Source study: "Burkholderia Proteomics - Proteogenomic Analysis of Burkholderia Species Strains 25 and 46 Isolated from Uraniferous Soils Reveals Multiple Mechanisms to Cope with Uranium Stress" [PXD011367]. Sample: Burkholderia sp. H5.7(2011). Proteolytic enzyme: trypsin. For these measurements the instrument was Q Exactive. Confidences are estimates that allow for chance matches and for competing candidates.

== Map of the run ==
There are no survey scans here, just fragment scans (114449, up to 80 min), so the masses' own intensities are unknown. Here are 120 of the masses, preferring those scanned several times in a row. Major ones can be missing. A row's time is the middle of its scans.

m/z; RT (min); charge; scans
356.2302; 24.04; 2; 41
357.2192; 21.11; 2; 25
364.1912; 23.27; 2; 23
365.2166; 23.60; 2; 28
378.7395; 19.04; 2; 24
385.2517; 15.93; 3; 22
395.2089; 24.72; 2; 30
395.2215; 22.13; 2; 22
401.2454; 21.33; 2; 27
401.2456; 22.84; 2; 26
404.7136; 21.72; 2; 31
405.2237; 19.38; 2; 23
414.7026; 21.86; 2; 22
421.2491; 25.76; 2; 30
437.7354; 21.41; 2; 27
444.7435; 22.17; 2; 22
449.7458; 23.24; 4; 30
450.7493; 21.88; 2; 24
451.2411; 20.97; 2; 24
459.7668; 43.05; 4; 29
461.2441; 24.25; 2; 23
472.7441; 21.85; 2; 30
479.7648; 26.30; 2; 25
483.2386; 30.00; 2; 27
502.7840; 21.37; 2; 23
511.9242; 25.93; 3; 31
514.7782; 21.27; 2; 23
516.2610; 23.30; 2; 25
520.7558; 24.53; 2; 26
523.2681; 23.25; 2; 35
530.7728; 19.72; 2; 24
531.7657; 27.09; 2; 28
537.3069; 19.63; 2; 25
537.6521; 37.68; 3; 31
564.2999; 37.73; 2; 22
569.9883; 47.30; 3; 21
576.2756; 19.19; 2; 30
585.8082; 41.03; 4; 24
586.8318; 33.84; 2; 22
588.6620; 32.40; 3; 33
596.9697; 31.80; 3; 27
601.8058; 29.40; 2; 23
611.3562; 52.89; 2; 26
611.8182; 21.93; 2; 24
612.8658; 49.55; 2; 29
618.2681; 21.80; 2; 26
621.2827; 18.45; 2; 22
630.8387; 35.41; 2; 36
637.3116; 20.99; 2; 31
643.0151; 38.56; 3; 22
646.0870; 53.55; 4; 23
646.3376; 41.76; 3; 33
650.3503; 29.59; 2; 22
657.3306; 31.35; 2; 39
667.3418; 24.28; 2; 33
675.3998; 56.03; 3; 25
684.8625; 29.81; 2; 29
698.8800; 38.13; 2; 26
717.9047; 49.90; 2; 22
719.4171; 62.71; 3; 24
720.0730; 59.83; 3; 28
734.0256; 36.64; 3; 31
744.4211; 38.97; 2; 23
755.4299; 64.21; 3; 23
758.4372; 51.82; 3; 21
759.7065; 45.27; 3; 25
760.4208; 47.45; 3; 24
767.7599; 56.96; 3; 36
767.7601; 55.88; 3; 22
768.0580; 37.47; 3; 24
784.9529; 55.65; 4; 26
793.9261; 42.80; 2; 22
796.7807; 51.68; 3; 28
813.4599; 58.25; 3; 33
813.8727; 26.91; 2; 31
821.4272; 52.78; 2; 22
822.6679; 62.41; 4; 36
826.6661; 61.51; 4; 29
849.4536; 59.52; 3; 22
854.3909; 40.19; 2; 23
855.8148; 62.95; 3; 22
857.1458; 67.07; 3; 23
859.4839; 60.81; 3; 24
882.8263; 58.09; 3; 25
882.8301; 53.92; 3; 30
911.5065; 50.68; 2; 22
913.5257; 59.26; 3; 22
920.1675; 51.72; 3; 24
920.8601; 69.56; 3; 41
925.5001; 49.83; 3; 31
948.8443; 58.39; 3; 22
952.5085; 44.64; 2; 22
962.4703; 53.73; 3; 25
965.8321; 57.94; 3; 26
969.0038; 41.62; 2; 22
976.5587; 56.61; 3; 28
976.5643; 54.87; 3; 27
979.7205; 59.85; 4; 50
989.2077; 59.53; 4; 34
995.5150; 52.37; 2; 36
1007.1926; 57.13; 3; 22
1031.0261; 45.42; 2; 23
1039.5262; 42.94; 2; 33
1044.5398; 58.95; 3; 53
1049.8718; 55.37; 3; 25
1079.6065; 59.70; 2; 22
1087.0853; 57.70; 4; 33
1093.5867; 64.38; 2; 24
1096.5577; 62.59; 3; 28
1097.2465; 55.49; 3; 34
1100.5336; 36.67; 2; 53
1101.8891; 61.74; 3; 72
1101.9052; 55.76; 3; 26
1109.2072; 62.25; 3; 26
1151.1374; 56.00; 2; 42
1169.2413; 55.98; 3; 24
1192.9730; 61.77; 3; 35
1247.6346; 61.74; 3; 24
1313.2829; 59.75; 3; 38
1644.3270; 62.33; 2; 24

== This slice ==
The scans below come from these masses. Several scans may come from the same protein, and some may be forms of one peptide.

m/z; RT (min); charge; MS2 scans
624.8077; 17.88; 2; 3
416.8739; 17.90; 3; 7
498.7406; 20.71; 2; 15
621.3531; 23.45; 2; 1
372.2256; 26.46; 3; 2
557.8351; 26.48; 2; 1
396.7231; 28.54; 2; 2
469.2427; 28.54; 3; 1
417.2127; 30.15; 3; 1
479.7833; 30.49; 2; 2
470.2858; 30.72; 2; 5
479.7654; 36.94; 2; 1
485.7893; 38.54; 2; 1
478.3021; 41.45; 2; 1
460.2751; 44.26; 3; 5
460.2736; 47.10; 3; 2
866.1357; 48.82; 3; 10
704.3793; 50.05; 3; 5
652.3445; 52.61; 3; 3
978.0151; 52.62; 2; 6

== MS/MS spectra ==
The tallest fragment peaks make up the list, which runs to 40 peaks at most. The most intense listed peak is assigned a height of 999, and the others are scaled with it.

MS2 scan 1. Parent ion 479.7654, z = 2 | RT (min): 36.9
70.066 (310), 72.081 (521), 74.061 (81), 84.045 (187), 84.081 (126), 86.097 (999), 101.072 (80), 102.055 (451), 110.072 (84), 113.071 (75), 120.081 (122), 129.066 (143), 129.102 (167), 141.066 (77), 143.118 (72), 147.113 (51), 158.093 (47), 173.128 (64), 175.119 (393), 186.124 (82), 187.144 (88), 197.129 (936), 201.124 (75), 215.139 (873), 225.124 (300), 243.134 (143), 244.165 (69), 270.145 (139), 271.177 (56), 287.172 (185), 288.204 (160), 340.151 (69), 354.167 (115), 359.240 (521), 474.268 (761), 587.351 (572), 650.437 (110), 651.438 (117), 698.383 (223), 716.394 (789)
Proposed sequence: EIELDALR
Chance of being right: 99%
Protein: Sec-independent protein translocase protein TatB (tatB, A0AA88Z8I8, Burkholderia cepacia)
Peak labels: 84.045 is E-H2O immonium, 86.097 is L/I immonium, 102.055 is a1, 158.093 is y1-NH3, 175.119 is y1, 215.139 is a2, 225.124 is b2-H2O, 243.134 is b2, 271.177 is y2-NH3, 288.204 is y2, 354.167 is b3-H2O, 359.240 is y3, 474.268 is y4, 587.351 is y5, 698.383 is y6-H2O, 716.394 is y6

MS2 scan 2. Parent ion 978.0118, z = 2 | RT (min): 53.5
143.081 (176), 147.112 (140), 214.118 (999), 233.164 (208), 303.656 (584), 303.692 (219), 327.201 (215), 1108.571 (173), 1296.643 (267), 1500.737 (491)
Proposed sequence: AAALQGFSTATDLADYLVK
Chance of being right: 90%
Protein: Argininosuccinate lyase (argH, A0AA89CFU4, Burkholderia cepacia)
Peak labels: 143.081 is b2, 147.112 is y1, 214.118 is b3, 327.201 is b4, 1108.571 is y10, 1296.643 is y12, 1500.737 is y14

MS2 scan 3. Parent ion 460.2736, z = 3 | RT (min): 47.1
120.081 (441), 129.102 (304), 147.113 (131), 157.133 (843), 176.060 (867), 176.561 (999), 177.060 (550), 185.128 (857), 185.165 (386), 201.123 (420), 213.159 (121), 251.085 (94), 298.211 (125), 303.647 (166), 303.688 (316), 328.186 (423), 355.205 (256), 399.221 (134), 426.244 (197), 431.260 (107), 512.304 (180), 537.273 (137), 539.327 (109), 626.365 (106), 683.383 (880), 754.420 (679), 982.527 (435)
Proposed sequence: LALVDIAGSLAHAK
Chance of being right: 99%
Protein: a variant or close relative of Argininosuccinate lyase (argH, A0AA89CFU4, Burkholderia cepacia)
Peak labels: 129.102 is y1-H2O, 147.113 is y1, 157.133 is a2, 185.128 is b2, 185.165 is internal LV-CO, 201.123 is y2-NH3, 213.159 is internal LV, 298.211 is b3, 328.186 is internal LVD, 355.205 is y3, 399.221 is internal ALVD, 426.244 is y4, 512.304 is b5, 539.327 is y5, 626.365 is y6, 683.383 is y7, 754.420 is y8, 982.527 is y10

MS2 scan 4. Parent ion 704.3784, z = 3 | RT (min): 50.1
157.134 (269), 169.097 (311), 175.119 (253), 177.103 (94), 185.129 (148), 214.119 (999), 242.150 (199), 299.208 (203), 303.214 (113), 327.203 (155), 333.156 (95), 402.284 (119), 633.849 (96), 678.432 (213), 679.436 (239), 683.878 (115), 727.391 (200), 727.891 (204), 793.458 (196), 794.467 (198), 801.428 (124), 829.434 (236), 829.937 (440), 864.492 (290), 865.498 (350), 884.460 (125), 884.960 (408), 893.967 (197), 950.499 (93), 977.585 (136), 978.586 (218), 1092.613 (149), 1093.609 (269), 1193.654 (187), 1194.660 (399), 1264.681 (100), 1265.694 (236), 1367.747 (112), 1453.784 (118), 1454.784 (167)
Relative to scan 2, this peptide measures about 156.10 Da heavier. Shared peaks include that scan's b3 and b4. Moved by the same mass: scan 2's y1 to 303.214 (y2 here), y10 to 1264.681 (y11 here).
Proposed sequence: AAALQGFSTATDLADYLVKR
Chance of being right: 99%
Protein: Argininosuccinate lyase (argH, A0AA89CFU4, Burkholderia cepacia)
Peak labels: 175.119 is y1, 214.119 is b3, 299.208 is a4, 303.214 is y2, 327.203 is b4, 333.156 is internal QGF, 402.284 is y3, 678.432 is y5, 793.458 is y6, 794.467 is y6 M+1, 864.492 is y7, 884.460 is y16-NH3²⁺, 977.585 is y8, 1092.613 is y9, 1193.654 is y10, 1264.681 is y11

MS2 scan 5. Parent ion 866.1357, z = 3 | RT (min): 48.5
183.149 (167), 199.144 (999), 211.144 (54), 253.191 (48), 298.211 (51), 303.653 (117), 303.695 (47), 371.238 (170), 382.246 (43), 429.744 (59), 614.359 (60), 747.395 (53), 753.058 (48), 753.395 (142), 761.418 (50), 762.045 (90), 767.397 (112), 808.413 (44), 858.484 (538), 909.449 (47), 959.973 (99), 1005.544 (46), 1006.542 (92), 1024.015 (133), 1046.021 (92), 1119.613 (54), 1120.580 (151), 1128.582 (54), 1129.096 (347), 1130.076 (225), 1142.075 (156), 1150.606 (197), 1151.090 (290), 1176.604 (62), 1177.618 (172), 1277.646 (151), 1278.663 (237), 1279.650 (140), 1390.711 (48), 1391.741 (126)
Proposed sequence: not identified

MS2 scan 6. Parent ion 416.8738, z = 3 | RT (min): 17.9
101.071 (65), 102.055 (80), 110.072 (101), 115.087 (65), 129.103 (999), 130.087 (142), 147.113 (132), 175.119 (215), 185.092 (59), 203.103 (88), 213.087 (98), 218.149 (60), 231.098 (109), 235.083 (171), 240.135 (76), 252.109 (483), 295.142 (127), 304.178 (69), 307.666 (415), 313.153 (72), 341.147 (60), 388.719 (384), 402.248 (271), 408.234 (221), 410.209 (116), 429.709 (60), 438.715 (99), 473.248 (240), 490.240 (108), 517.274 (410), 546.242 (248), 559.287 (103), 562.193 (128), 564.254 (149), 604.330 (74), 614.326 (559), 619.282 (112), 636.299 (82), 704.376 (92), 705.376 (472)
Proposed sequence: NHPGGTAPDQVR
Chance of being right: 99%
Protein: Argininosuccinate lyase (argH, A0AA89CFU4, Burkholderia cepacia)
Peak labels: 101.071 is Q immonium, 110.072 is H immonium, 175.119 is y1, 235.083 is b2-NH3, 252.109 is b2, 307.666 is y5²⁺, 313.153 is internal PGGT, 341.147 is internal PDQ, 402.248 is y3, 517.274 is y4, 546.242 is b6-H2O, 564.254 is b6, 614.326 is y5

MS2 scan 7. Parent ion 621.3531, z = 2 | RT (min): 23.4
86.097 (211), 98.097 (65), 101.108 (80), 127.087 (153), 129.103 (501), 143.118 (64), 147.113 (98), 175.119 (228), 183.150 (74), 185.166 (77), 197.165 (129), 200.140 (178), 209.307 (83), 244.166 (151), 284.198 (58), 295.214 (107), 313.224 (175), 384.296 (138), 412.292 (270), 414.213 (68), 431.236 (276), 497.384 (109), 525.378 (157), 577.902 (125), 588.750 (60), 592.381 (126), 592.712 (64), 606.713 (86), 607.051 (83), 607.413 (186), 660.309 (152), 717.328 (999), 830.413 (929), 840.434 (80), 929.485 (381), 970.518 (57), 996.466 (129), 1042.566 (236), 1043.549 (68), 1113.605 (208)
Proposed sequence: KALVLGGGDGGAAR
Chance of being right: 99%
Protein: Polyamine aminopropyltransferase (speE, A0A108EYC3, Burkholderia ubonensis)
Peak labels: 86.097 is L/I immonium, 101.108 is a1, 175.119 is y1, 200.140 is b2, 284.198 is internal ALV, 295.214 is b3-H2O, 313.224 is b3, 384.296 is a4, 412.292 is b4, 414.213 is y5-NH3, 431.236 is y5, 497.384 is a5, 525.378 is b5, 660.309 is y8, 717.328 is y9, 830.413 is y10, 929.485 is y11, 1042.566 is y12, 1113.605 is y13

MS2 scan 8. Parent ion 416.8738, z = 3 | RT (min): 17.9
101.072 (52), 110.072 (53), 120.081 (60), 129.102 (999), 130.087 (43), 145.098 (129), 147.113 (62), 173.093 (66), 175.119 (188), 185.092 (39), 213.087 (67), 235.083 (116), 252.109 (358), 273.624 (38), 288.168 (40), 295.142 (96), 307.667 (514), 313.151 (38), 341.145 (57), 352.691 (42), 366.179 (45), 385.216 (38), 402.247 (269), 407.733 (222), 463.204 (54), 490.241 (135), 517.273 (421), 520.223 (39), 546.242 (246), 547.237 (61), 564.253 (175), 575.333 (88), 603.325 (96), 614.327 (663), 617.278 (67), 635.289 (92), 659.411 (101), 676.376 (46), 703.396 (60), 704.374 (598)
Same precursor as scan 6 and at about the same time. Recurring here: that scan's b2, b6, y1, y3, y4, y5 and y5²⁺.
Proposed sequence: NHPGGTAPDQVR
Chance of being right: 99%
Protein: Argininosuccinate lyase (argH, A0AA89CFU4, Burkholderia cepacia)
Peak labels: 101.072 is Q immonium, 110.072 is H immonium, 145.098 is internal TA-CO, 173.093 is internal TA, 175.119 is y1, 185.092 is internal PD-CO, 213.087 is internal PD, 235.083 is b2-NH3, 252.109 is b2, 273.624 is b6-H2O²⁺, 307.667 is y5²⁺, 313.151 is internal PGGT, 341.145 is internal PDQ, 385.216 is y3-NH3, 402.247 is y3, 463.204 is b5, 517.273 is y4, 546.242 is b6-H2O, 564.253 is b6, 614.327 is y5, 617.278 is b7-H2O, 635.289 is b7

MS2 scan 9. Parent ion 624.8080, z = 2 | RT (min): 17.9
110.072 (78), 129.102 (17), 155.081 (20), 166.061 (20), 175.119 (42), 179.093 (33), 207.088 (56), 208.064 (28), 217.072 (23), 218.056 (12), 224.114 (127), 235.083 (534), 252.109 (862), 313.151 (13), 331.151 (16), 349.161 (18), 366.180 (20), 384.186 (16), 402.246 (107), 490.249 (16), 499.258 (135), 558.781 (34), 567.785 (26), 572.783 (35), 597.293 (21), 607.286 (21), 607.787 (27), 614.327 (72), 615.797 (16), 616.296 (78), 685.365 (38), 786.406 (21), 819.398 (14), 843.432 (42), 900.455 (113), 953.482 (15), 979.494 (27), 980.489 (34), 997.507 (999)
Same neutral mass as scan 6, in a different charge state and at about the same time. Shared peaks include scan 6's b2, y1, y3 and y5.
Proposed sequence: NHPGGTAPDQVR
Chance of being right: 99%
Protein: Argininosuccinate lyase (argH, A0AA89CFU4, Burkholderia cepacia)
Peak labels: 110.072 is H immonium, 155.081 is internal PG, 175.119 is y1, 224.114 is a2, 235.083 is b2-NH3, 252.109 is b2, 313.151 is internal PGGT, 331.151 is b3-H2O, 349.161 is b3, 384.186 is internal PGGTA, 402.246 is y3, 490.249 is y10-H2O²⁺, 499.258 is y10²⁺, 558.781 is y11-H2O²⁺, 567.785 is y11²⁺, 597.293 is y5-NH3, 614.327 is y5, 615.797 is p-H2O²⁺, 616.296 is p-NH3²⁺, 685.365 is y6, 786.406 is y7, 843.432 is y8, 900.455 is y9, 979.494 is y10-H2O, 980.489 is y10-NH3, 997.507 is y10

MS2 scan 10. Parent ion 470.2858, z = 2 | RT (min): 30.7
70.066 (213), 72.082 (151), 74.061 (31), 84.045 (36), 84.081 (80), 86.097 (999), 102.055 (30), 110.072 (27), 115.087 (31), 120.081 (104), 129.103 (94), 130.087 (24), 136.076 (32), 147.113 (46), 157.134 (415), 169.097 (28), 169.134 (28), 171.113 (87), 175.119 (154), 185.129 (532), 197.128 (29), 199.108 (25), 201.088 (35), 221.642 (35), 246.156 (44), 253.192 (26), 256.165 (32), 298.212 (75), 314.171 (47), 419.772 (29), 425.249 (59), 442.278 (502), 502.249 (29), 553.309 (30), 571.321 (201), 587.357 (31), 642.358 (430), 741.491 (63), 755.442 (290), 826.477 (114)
Proposed sequence: LALAEPVAR
Chance of being right: 99%
Protein: Chorismate mutase (JAO13_05815, A0A8I1ARZ6, Burkholderia cepacia)
Peak labels: 70.066 is P immonium, 72.082 is V immonium, 84.045 is E-H2O immonium, 86.097 is L/I immonium, 102.055 is E immonium, 157.134 is a2, 169.134 is internal PV-CO, 171.113 is internal VA, 175.119 is y1, 185.129 is b2, 197.128 is internal PV, 201.088 is internal AE, 221.642 is y4²⁺, 246.156 is y2, 256.165 is internal ALA, 298.212 is b3, 314.171 is internal LAE, 425.249 is y4-NH3, 442.278 is y4, 553.309 is y5-H2O, 571.321 is y5, 642.358 is y6, 755.442 is y7, 826.477 is y8

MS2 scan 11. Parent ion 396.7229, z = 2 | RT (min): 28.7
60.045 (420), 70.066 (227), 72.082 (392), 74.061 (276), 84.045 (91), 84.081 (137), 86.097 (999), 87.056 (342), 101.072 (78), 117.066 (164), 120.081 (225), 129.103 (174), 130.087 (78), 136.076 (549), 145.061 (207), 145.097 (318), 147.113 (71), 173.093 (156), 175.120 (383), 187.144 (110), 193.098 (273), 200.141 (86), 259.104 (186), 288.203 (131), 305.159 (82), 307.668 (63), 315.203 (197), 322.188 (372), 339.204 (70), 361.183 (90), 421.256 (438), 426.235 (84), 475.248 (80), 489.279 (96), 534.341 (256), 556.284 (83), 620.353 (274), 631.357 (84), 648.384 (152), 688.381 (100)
Proposed sequence: TAGALFGR
Chance of being right: 85%
Protein: Sec-independent protein translocase protein TatB (tatB, A0AA88Z8I8, Burkholderia cepacia)
Peak labels: 74.061 is a1, 86.097 is L/I immonium, 120.081 is F immonium, 145.097 is a2, 173.093 is b2, 175.120 is y1, 620.353 is y6

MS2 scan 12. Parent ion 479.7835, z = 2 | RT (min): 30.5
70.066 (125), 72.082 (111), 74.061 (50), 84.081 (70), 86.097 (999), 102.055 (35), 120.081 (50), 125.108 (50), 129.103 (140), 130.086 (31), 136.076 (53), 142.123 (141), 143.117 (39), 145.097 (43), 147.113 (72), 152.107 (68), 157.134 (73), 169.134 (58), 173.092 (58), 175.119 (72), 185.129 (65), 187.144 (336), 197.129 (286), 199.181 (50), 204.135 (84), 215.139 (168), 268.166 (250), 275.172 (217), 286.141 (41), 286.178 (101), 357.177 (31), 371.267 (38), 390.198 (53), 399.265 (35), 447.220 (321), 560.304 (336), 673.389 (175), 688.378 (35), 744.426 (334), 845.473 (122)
Proposed sequence: LTALIGDAGK
Chance of being right: 99%
Protein: Argininosuccinate lyase (argH, A0AA89CFU4, Burkholderia cepacia)
Peak labels: 74.061 is T immonium, 84.081 is K-NH3 immonium, 86.097 is L/I immonium, 129.103 is y1-H2O, 130.086 is y1-NH3, 145.097 is internal TA-CO, 147.113 is y1, 157.134 is internal AL-CO, 173.092 is internal TA, 185.129 is internal AL, 187.144 is a2, 197.129 is b2-H2O, 204.135 is y2, 215.139 is b2, 268.166 is b3-H2O, 275.172 is y3, 286.141 is internal IGD, 286.178 is b3, 357.177 is internal IGDA, 371.267 is a4, 390.198 is y4, 399.265 is b4, 447.220 is y5, 560.304 is y6, 673.389 is y7, 744.426 is y8, 845.473 is y9

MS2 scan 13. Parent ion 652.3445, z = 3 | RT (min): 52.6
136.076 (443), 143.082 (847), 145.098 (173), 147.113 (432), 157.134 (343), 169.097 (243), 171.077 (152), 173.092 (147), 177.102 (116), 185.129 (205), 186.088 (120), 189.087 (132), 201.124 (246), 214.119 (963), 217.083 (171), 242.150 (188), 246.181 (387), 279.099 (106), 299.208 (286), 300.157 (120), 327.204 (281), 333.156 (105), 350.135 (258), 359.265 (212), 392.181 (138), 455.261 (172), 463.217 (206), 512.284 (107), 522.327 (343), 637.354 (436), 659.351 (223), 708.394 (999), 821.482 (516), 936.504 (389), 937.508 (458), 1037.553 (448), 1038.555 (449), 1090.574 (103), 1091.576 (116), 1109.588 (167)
Same neutral mass as scan 2, in a different charge state. Recurring here: scan 2's b2, b3, b4 and y1.
Proposed sequence: AAALQGFSTATDLADYLVK
Chance of being right: 99%
Protein: Argininosuccinate lyase (argH, A0AA89CFU4, Burkholderia cepacia)
Peak labels: 136.076 is Y immonium, 143.082 is b2, 145.098 is internal TA-CO, 147.113 is y1, 157.134 is internal AL-CO, 171.077 is internal ST-H2O, 173.092 is internal TA, 185.129 is internal AL, 186.088 is internal QG, 189.087 is internal ST, 214.119 is b3, 217.083 is internal TD, 242.150 is internal LQ, 246.181 is y2, 279.099 is internal DY, 299.208 is a4, 300.157 is internal DLA, 327.204 is b4, 333.156 is internal QGF, 350.135 is internal ADY, 359.265 is y3, 392.181 is internal DYL, 455.261 is b5, 463.217 is internal LADY, 512.284 is b6, 522.327 is y4, 637.354 is y5, 659.351 is b7, 708.394 is y6, 821.482 is y7, 936.504 is y8, 937.508 is y8 M+1, 1037.553 is y9, 1038.555 is y9 M+1, 1090.574 is y10-H2O, 1091.576 is y10-H2O M+1

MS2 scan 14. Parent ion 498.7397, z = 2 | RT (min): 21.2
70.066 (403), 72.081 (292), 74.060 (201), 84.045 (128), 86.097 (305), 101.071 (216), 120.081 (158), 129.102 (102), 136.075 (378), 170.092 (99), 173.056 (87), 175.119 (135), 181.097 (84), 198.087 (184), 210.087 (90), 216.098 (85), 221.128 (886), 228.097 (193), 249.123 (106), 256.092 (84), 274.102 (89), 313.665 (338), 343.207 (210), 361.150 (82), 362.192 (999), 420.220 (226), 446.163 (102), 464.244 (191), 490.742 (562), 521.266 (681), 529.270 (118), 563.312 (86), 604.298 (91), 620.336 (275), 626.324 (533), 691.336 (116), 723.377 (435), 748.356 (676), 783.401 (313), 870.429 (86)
Proposed sequence: DGTPPADAPR
Chance of being right: 95%
Protein: DUF1059 domain-containing protein (CO711_36090, A0ABN5DAS4, Burkholderia cepacia)
Peak labels: 70.066 is P immonium, 74.060 is T immonium, 173.056 is b2, 175.119 is y1, 256.092 is b3-H2O, 274.102 is b3, 313.665 is y6²⁺, 343.207 is y3, 362.192 is y7²⁺, 529.270 is y5, 626.324 is y6, 723.377 is y7

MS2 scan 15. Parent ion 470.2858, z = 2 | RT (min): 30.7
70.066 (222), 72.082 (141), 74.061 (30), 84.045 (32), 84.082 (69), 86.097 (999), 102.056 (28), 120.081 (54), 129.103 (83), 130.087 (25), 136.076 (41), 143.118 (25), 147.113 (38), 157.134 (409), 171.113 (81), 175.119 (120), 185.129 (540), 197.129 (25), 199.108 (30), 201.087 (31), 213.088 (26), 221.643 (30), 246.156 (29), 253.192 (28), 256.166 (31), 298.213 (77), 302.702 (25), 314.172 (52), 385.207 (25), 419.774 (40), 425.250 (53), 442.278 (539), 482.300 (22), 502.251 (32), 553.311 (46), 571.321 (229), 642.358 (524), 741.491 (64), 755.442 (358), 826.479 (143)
Same precursor as scan 10 and at about the same time. The peaks in common include that scan's y1, y2, y4, y4²⁺, y5, y6, y7 and y8.
Proposed sequence: LALAEPVAR
Chance of being right: 99%
Protein: Chorismate mutase (JAO13_05815, A0A8I1ARZ6, Burkholderia cepacia)
Peak labels: 70.066 is P immonium, 72.082 is V immonium, 84.045 is E-H2O immonium, 86.097 is L/I immonium, 102.056 is E immonium, 143.118 is internal VA-CO, 157.134 is a2, 171.113 is internal VA, 175.119 is y1, 185.129 is b2, 197.129 is internal PV, 201.087 is internal AE, 221.643 is y4²⁺, 246.156 is y2, 256.166 is internal ALA, 298.213 is b3, 314.172 is internal LAE, 385.207 is internal ALAE, 425.250 is y4-NH3, 442.278 is y4, 553.311 is y5-H2O, 571.321 is y5, 642.358 is y6, 755.442 is y7, 826.479 is y8

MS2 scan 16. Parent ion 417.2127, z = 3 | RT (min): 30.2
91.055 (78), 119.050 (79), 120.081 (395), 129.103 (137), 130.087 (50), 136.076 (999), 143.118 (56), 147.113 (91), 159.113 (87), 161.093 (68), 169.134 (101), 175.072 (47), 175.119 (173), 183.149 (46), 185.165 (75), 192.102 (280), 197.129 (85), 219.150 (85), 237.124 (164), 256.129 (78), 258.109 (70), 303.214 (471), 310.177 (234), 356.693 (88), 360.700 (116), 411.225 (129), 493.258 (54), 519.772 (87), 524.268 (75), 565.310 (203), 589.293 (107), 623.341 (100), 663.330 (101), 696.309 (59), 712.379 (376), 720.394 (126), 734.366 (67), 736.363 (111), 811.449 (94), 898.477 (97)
Proposed sequence: YTSSVFFDKR
Chance of being right: 99%
Protein: Argininosuccinate lyase (argH, A0AA89CFU4, Burkholderia cepacia)
Peak labels: 120.081 is F immonium, 136.076 is Y immonium, 175.072 is internal SS, 175.119 is y1, 237.124 is a2, 303.214 is y2, 356.693 is y5²⁺, 493.258 is y8²⁺, 565.310 is y4, 712.379 is y5, 811.449 is y6, 898.477 is y7

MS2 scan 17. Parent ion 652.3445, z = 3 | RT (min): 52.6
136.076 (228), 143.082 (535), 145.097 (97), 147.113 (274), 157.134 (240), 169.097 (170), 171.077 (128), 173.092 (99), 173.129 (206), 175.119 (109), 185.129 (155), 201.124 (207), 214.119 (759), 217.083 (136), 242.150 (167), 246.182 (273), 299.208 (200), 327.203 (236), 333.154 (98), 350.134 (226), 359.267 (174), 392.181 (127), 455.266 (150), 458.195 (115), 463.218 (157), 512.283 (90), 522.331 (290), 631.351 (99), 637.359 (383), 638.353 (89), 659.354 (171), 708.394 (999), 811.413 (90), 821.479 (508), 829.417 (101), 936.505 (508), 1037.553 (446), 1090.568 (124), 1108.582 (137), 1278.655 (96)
The same precursor as scan 13 and at about the same time. The peaks in common include that scan's y2, y3, y4, y5, y6, y7, y8 and y9.
Proposed sequence: AAALQGFSTATDLADYLVK
Chance of being right: 99%
Protein: Argininosuccinate lyase (argH, A0AA89CFU4, Burkholderia cepacia)
Peak labels: 136.076 is Y immonium, 143.082 is b2, 145.097 is internal TA-CO, 147.113 is y1, 157.134 is internal AL-CO, 173.092 is internal TA, 185.129 is internal AL, 214.119 is b3, 217.083 is internal TD, 242.150 is internal LQ, 246.182 is y2, 299.208 is a4, 327.203 is b4, 333.154 is internal QGF, 350.134 is internal ADY, 359.267 is y3, 392.181 is internal DYL, 455.266 is b5, 463.218 is internal LADY, 512.283 is b6, 522.331 is y4, 637.359 is y5, 659.354 is b7, 708.394 is y6, 821.479 is y7, 829.417 is b9-H2O, 936.505 is y8, 1037.553 is y9, 1090.568 is y10-H2O, 1108.582 is y10, 1278.655 is y12-H2O

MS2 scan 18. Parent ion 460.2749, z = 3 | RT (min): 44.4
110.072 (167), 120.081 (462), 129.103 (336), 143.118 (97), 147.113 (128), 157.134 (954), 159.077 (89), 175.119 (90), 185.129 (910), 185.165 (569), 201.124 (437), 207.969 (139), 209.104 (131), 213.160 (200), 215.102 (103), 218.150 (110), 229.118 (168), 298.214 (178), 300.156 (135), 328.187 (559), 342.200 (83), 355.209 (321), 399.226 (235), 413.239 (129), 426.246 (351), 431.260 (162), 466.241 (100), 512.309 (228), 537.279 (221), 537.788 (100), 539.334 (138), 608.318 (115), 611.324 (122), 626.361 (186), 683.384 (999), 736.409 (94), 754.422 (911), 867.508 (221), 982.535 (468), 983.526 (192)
The same precursor as scan 3, but 3 min earlier. Shared peaks include scan 3's y1, y3, y4, y5, y6, y7, y8 and y10.
Proposed sequence: LALVDIAGSLAHAK
Chance of being right: 99%
Protein: a variant or close relative of Argininosuccinate lyase (argH, A0AA89CFU4, Burkholderia cepacia)
Peak labels: 110.072 is H immonium, 129.103 is y1-H2O, 147.113 is y1, 157.134 is a2, 185.129 is b2, 185.165 is internal LV-CO, 201.124 is y2-NH3, 209.104 is internal AH, 213.160 is internal LV, 215.102 is internal VD, 218.150 is y2, 229.118 is internal DI, 298.214 is b3, 300.156 is internal DIA, 328.187 is internal LVD, 342.200 is y7²⁺, 355.209 is y3, 399.226 is internal ALVD, 426.246 is y4, 512.309 is b5, 539.334 is y5, 626.361 is y6, 683.384 is y7, 736.409 is y8-H2O, 754.422 is y8, 867.508 is y9, 982.535 is y10

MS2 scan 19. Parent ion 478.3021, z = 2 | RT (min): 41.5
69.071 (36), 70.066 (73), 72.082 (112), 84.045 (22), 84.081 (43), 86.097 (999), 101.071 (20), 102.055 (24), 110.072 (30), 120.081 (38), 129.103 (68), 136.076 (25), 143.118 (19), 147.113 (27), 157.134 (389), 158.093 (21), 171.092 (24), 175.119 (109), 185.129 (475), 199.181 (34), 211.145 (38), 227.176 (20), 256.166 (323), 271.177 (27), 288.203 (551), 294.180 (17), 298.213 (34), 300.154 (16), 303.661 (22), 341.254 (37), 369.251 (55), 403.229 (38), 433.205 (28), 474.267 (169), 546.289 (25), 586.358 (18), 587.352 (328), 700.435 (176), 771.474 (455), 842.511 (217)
Proposed sequence: IAALLADLR
Chance of being right: 99%
Protein: Polyamine aminopropyltransferase (speE, A0A108EYC3, Burkholderia ubonensis)
Peak labels: 86.097 is L/I immonium, 157.134 is a2, 158.093 is y1-NH3, 175.119 is y1, 185.129 is b2, 199.181 is internal LL-CO, 227.176 is internal LL, 256.166 is b3, 271.177 is y2-NH3, 288.203 is y2, 294.180 is y5²⁺, 298.213 is internal ALL, 300.154 is internal LAD, 341.254 is a4, 369.251 is b4, 403.229 is y3, 474.267 is y4, 587.352 is y5, 700.435 is y6, 771.474 is y7, 842.511 is y8

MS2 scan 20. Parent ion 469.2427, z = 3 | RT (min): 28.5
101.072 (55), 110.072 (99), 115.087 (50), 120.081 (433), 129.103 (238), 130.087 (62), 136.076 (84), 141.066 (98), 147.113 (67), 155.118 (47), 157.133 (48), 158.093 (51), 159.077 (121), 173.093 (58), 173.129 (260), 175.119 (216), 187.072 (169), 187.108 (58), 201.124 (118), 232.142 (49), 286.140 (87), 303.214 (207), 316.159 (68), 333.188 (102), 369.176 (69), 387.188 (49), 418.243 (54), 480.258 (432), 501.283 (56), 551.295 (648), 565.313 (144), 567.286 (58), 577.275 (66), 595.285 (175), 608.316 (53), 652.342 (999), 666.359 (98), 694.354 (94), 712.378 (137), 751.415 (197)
Relative to scan 16, this peptide measures about 156.09 Da heavier. Shared peaks include scan 16's y1, y2, y4 and y5.
Proposed sequence: RYTSSVFFDKR
Chance of being right: 90%
Protein: Argininosuccinate lyase (argH, A0AA89CFU4, Burkholderia cepacia)
Peak labels: 120.081 is F immonium, 136.076 is Y immonium, 158.093 is y1-NH3, 175.119 is y1, 303.214 is y2, 418.243 is y3, 565.313 is y4, 577.275 is b5-H2O, 595.285 is b5, 666.359 is a6, 694.354 is b6, 712.378 is y5

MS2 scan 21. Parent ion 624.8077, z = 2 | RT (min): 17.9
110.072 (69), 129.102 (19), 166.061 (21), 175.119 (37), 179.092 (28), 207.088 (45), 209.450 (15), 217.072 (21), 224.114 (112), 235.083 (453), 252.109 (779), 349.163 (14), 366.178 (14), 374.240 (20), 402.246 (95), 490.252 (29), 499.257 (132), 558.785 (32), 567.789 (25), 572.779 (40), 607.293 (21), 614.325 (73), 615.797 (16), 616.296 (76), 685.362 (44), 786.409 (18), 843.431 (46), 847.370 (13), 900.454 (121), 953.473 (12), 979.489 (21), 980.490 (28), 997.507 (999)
The same precursor as scan 9 and at about the same time. The peaks in common include scan 9's y5, y6, y7, y8, y9, y10, y10²⁺ and y11²⁺.
Proposed sequence: NHPGGTAPDQVR
Chance of being right: 99%
Protein: Argininosuccinate lyase (argH, A0AA89CFU4, Burkholderia cepacia)
Peak labels: 110.072 is H immonium, 175.119 is y1, 224.114 is a2, 235.083 is b2-NH3, 252.109 is b2, 349.163 is b3, 402.246 is y3, 490.252 is y10-H2O²⁺, 499.257 is y10²⁺, 558.785 is y11-H2O²⁺, 567.789 is y11²⁺, 614.325 is y5, 615.797 is p-H2O²⁺, 616.296 is p-NH3²⁺, 685.362 is y6, 786.409 is y7, 843.431 is y8, 847.370 is b9, 900.454 is y9, 979.489 is y10-H2O, 997.507 is y10

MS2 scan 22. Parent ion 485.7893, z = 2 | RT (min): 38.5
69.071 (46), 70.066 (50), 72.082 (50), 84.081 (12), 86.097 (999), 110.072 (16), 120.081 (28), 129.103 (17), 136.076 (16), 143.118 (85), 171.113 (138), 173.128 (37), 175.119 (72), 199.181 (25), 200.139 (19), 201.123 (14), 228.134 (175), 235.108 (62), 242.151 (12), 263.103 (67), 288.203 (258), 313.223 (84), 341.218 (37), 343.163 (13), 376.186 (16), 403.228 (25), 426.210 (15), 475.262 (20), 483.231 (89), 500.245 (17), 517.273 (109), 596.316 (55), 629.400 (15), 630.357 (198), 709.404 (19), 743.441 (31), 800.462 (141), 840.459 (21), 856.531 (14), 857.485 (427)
Proposed sequence: IGGLLNDLR
Chance of being right: 99%
Protein: Argininosuccinate lyase (argH, A0AA89CFU4, Burkholderia cepacia)
Peak labels: 86.097 is L/I immonium, 143.118 is a2, 171.113 is b2, 175.119 is y1, 200.139 is a3, 228.134 is b3, 288.203 is y2, 313.223 is a4, 341.218 is b4, 343.163 is internal LND, 403.228 is y3, 500.245 is y4-NH3, 517.273 is y4, 630.357 is y5, 743.441 is y6, 800.462 is y7, 840.459 is y8-NH3, 857.485 is y8

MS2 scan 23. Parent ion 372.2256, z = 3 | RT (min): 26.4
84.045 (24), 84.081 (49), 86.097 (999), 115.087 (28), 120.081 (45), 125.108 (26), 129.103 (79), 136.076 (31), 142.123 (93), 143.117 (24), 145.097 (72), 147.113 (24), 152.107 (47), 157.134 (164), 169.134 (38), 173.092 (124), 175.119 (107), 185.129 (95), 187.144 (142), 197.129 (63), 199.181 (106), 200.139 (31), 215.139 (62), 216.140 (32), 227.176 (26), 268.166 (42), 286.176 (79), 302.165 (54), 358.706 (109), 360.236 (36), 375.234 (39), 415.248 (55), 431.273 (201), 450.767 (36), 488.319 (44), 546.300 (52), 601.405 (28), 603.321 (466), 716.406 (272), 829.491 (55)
Against scan 12, the neutral mass is about 156.10 Da heavier. Shared peaks include that scan's b2 and b3. Shifted by that mass: that scan's y2 to 360.236 (y3 here), y3 to 431.273 (y4 here), y4 to 546.300 (y5 here), y5 to 603.321 (y6 here), y6 to 716.406 (y7 here).
Proposed sequence: LTALIGDAGKR
Chance of being right: 99%
Protein: Argininosuccinate lyase (argH, A0AA89CFU4, Burkholderia cepacia)
Peak labels: 84.081 is K-NH3 immonium, 86.097 is L/I immonium, 145.097 is internal TA-CO, 157.134 is internal AL-CO, 173.092 is internal TA, 175.119 is y1, 185.129 is internal AL, 187.144 is a2, 197.129 is b2-H2O, 199.181 is internal LI-CO, 215.139 is b2, 216.140 is y4²⁺, 227.176 is internal LI, 268.166 is b3-H2O, 286.176 is b3, 302.165 is y6²⁺, 358.706 is y7²⁺, 360.236 is y3, 415.248 is y8²⁺, 431.273 is y4, 450.767 is y9²⁺, 546.300 is y5, 603.321 is y6, 716.406 is y7, 829.491 is y8

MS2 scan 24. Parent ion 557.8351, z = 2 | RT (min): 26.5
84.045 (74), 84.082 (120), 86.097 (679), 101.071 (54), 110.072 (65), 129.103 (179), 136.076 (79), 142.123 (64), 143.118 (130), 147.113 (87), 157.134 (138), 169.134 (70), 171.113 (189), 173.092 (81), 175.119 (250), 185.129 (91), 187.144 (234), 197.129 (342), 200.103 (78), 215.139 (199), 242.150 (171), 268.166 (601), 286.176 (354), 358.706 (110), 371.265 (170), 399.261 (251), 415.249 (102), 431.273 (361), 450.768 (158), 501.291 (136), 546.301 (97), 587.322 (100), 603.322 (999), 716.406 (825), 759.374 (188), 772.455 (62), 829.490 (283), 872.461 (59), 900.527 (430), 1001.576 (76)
The same neutral mass as scan 23, at another charge and at about the same time. Recurring here: that scan's y4, y5, y6, y7, y7²⁺, y8, y8²⁺ and y9²⁺.
Proposed sequence: LTALIGDAGKR
Chance of being right: 99%
Protein: Argininosuccinate lyase (argH, A0AA89CFU4, Burkholderia cepacia)
Peak labels: 84.082 is K-NH3 immonium, 86.097 is L/I immonium, 143.118 is internal IG-CO, 157.134 is internal AL-CO, 171.113 is internal IG, 173.092 is internal TA, 175.119 is y1, 185.129 is internal AL, 187.144 is a2, 197.129 is b2-H2O, 215.139 is b2, 268.166 is b3-H2O, 286.176 is b3, 358.706 is y7²⁺, 371.265 is a4, 399.261 is b4, 415.249 is y8²⁺, 431.273 is y4, 450.768 is y9²⁺, 501.291 is y10²⁺, 546.301 is y5, 603.322 is y6, 716.406 is y7, 829.490 is y8, 900.527 is y9, 1001.576 is y10

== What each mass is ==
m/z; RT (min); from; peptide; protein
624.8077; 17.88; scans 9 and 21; NHPGGTAPDQVR; argH
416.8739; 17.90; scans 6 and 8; NHPGGTAPDQVR; argH
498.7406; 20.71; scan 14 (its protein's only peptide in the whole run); DGTPPADAPR; DUF1059 domain-containing protein (A0ABN5DAS4) (rests on one peptide)
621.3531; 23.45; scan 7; KALVLGGGDGGAAR; speE
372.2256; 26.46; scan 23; LTALIGDAGKR; argH
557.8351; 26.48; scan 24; LTALIGDAGKR; argH
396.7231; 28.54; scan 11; TAGALFGR; tatB
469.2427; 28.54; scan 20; RYTSSVFFDKR; argH
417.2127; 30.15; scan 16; YTSSVFFDKR; argH
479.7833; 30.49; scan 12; LTALIGDAGK; argH
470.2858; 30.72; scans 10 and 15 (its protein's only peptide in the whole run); LALAEPVAR; Chorismate mutase (A0A8I1ARZ6) (rests on one peptide)
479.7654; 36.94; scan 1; EIELDALR; tatB
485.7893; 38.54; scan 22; IGGLLNDLR; argH
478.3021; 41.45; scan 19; IAALLADLR; speE
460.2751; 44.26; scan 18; LALVDIAGSLAHAK; a variant or close relative of argH
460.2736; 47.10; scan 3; LALVDIAGSLAHAK; a variant or close relative of argH
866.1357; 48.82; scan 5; no label; -
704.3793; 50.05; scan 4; AAALQGFSTATDLADYLVKR; argH
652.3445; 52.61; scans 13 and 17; AAALQGFSTATDLADYLVK; argH
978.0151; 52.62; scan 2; AAALQGFSTATDLADYLVK; argH

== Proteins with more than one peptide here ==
- Scans 1 and 11: 2 peptides of Sec-independent protein translocase protein TatB (tatB, A0AA88Z8I8, Burkholderia cepacia). These scans cover residues 31-38 and 53-60 of its 177 residues.
- Scans 2, 3, 4, 6, 8, 9, 12, 13, 16, 17, 18, 20, 21, 22, 23 and 24: 9 peptides of Argininosuccinate lyase (argH, A0AA89CFU4, Burkholderia cepacia) or of its close relatives.
- Scans 7 and 19: 2 peptides of Polyamine aminopropyltransferase (speE, A0A108EYC3, Burkholderia ubonensis). These scans cover residues 78-91 and 200-208 of its 285 residues.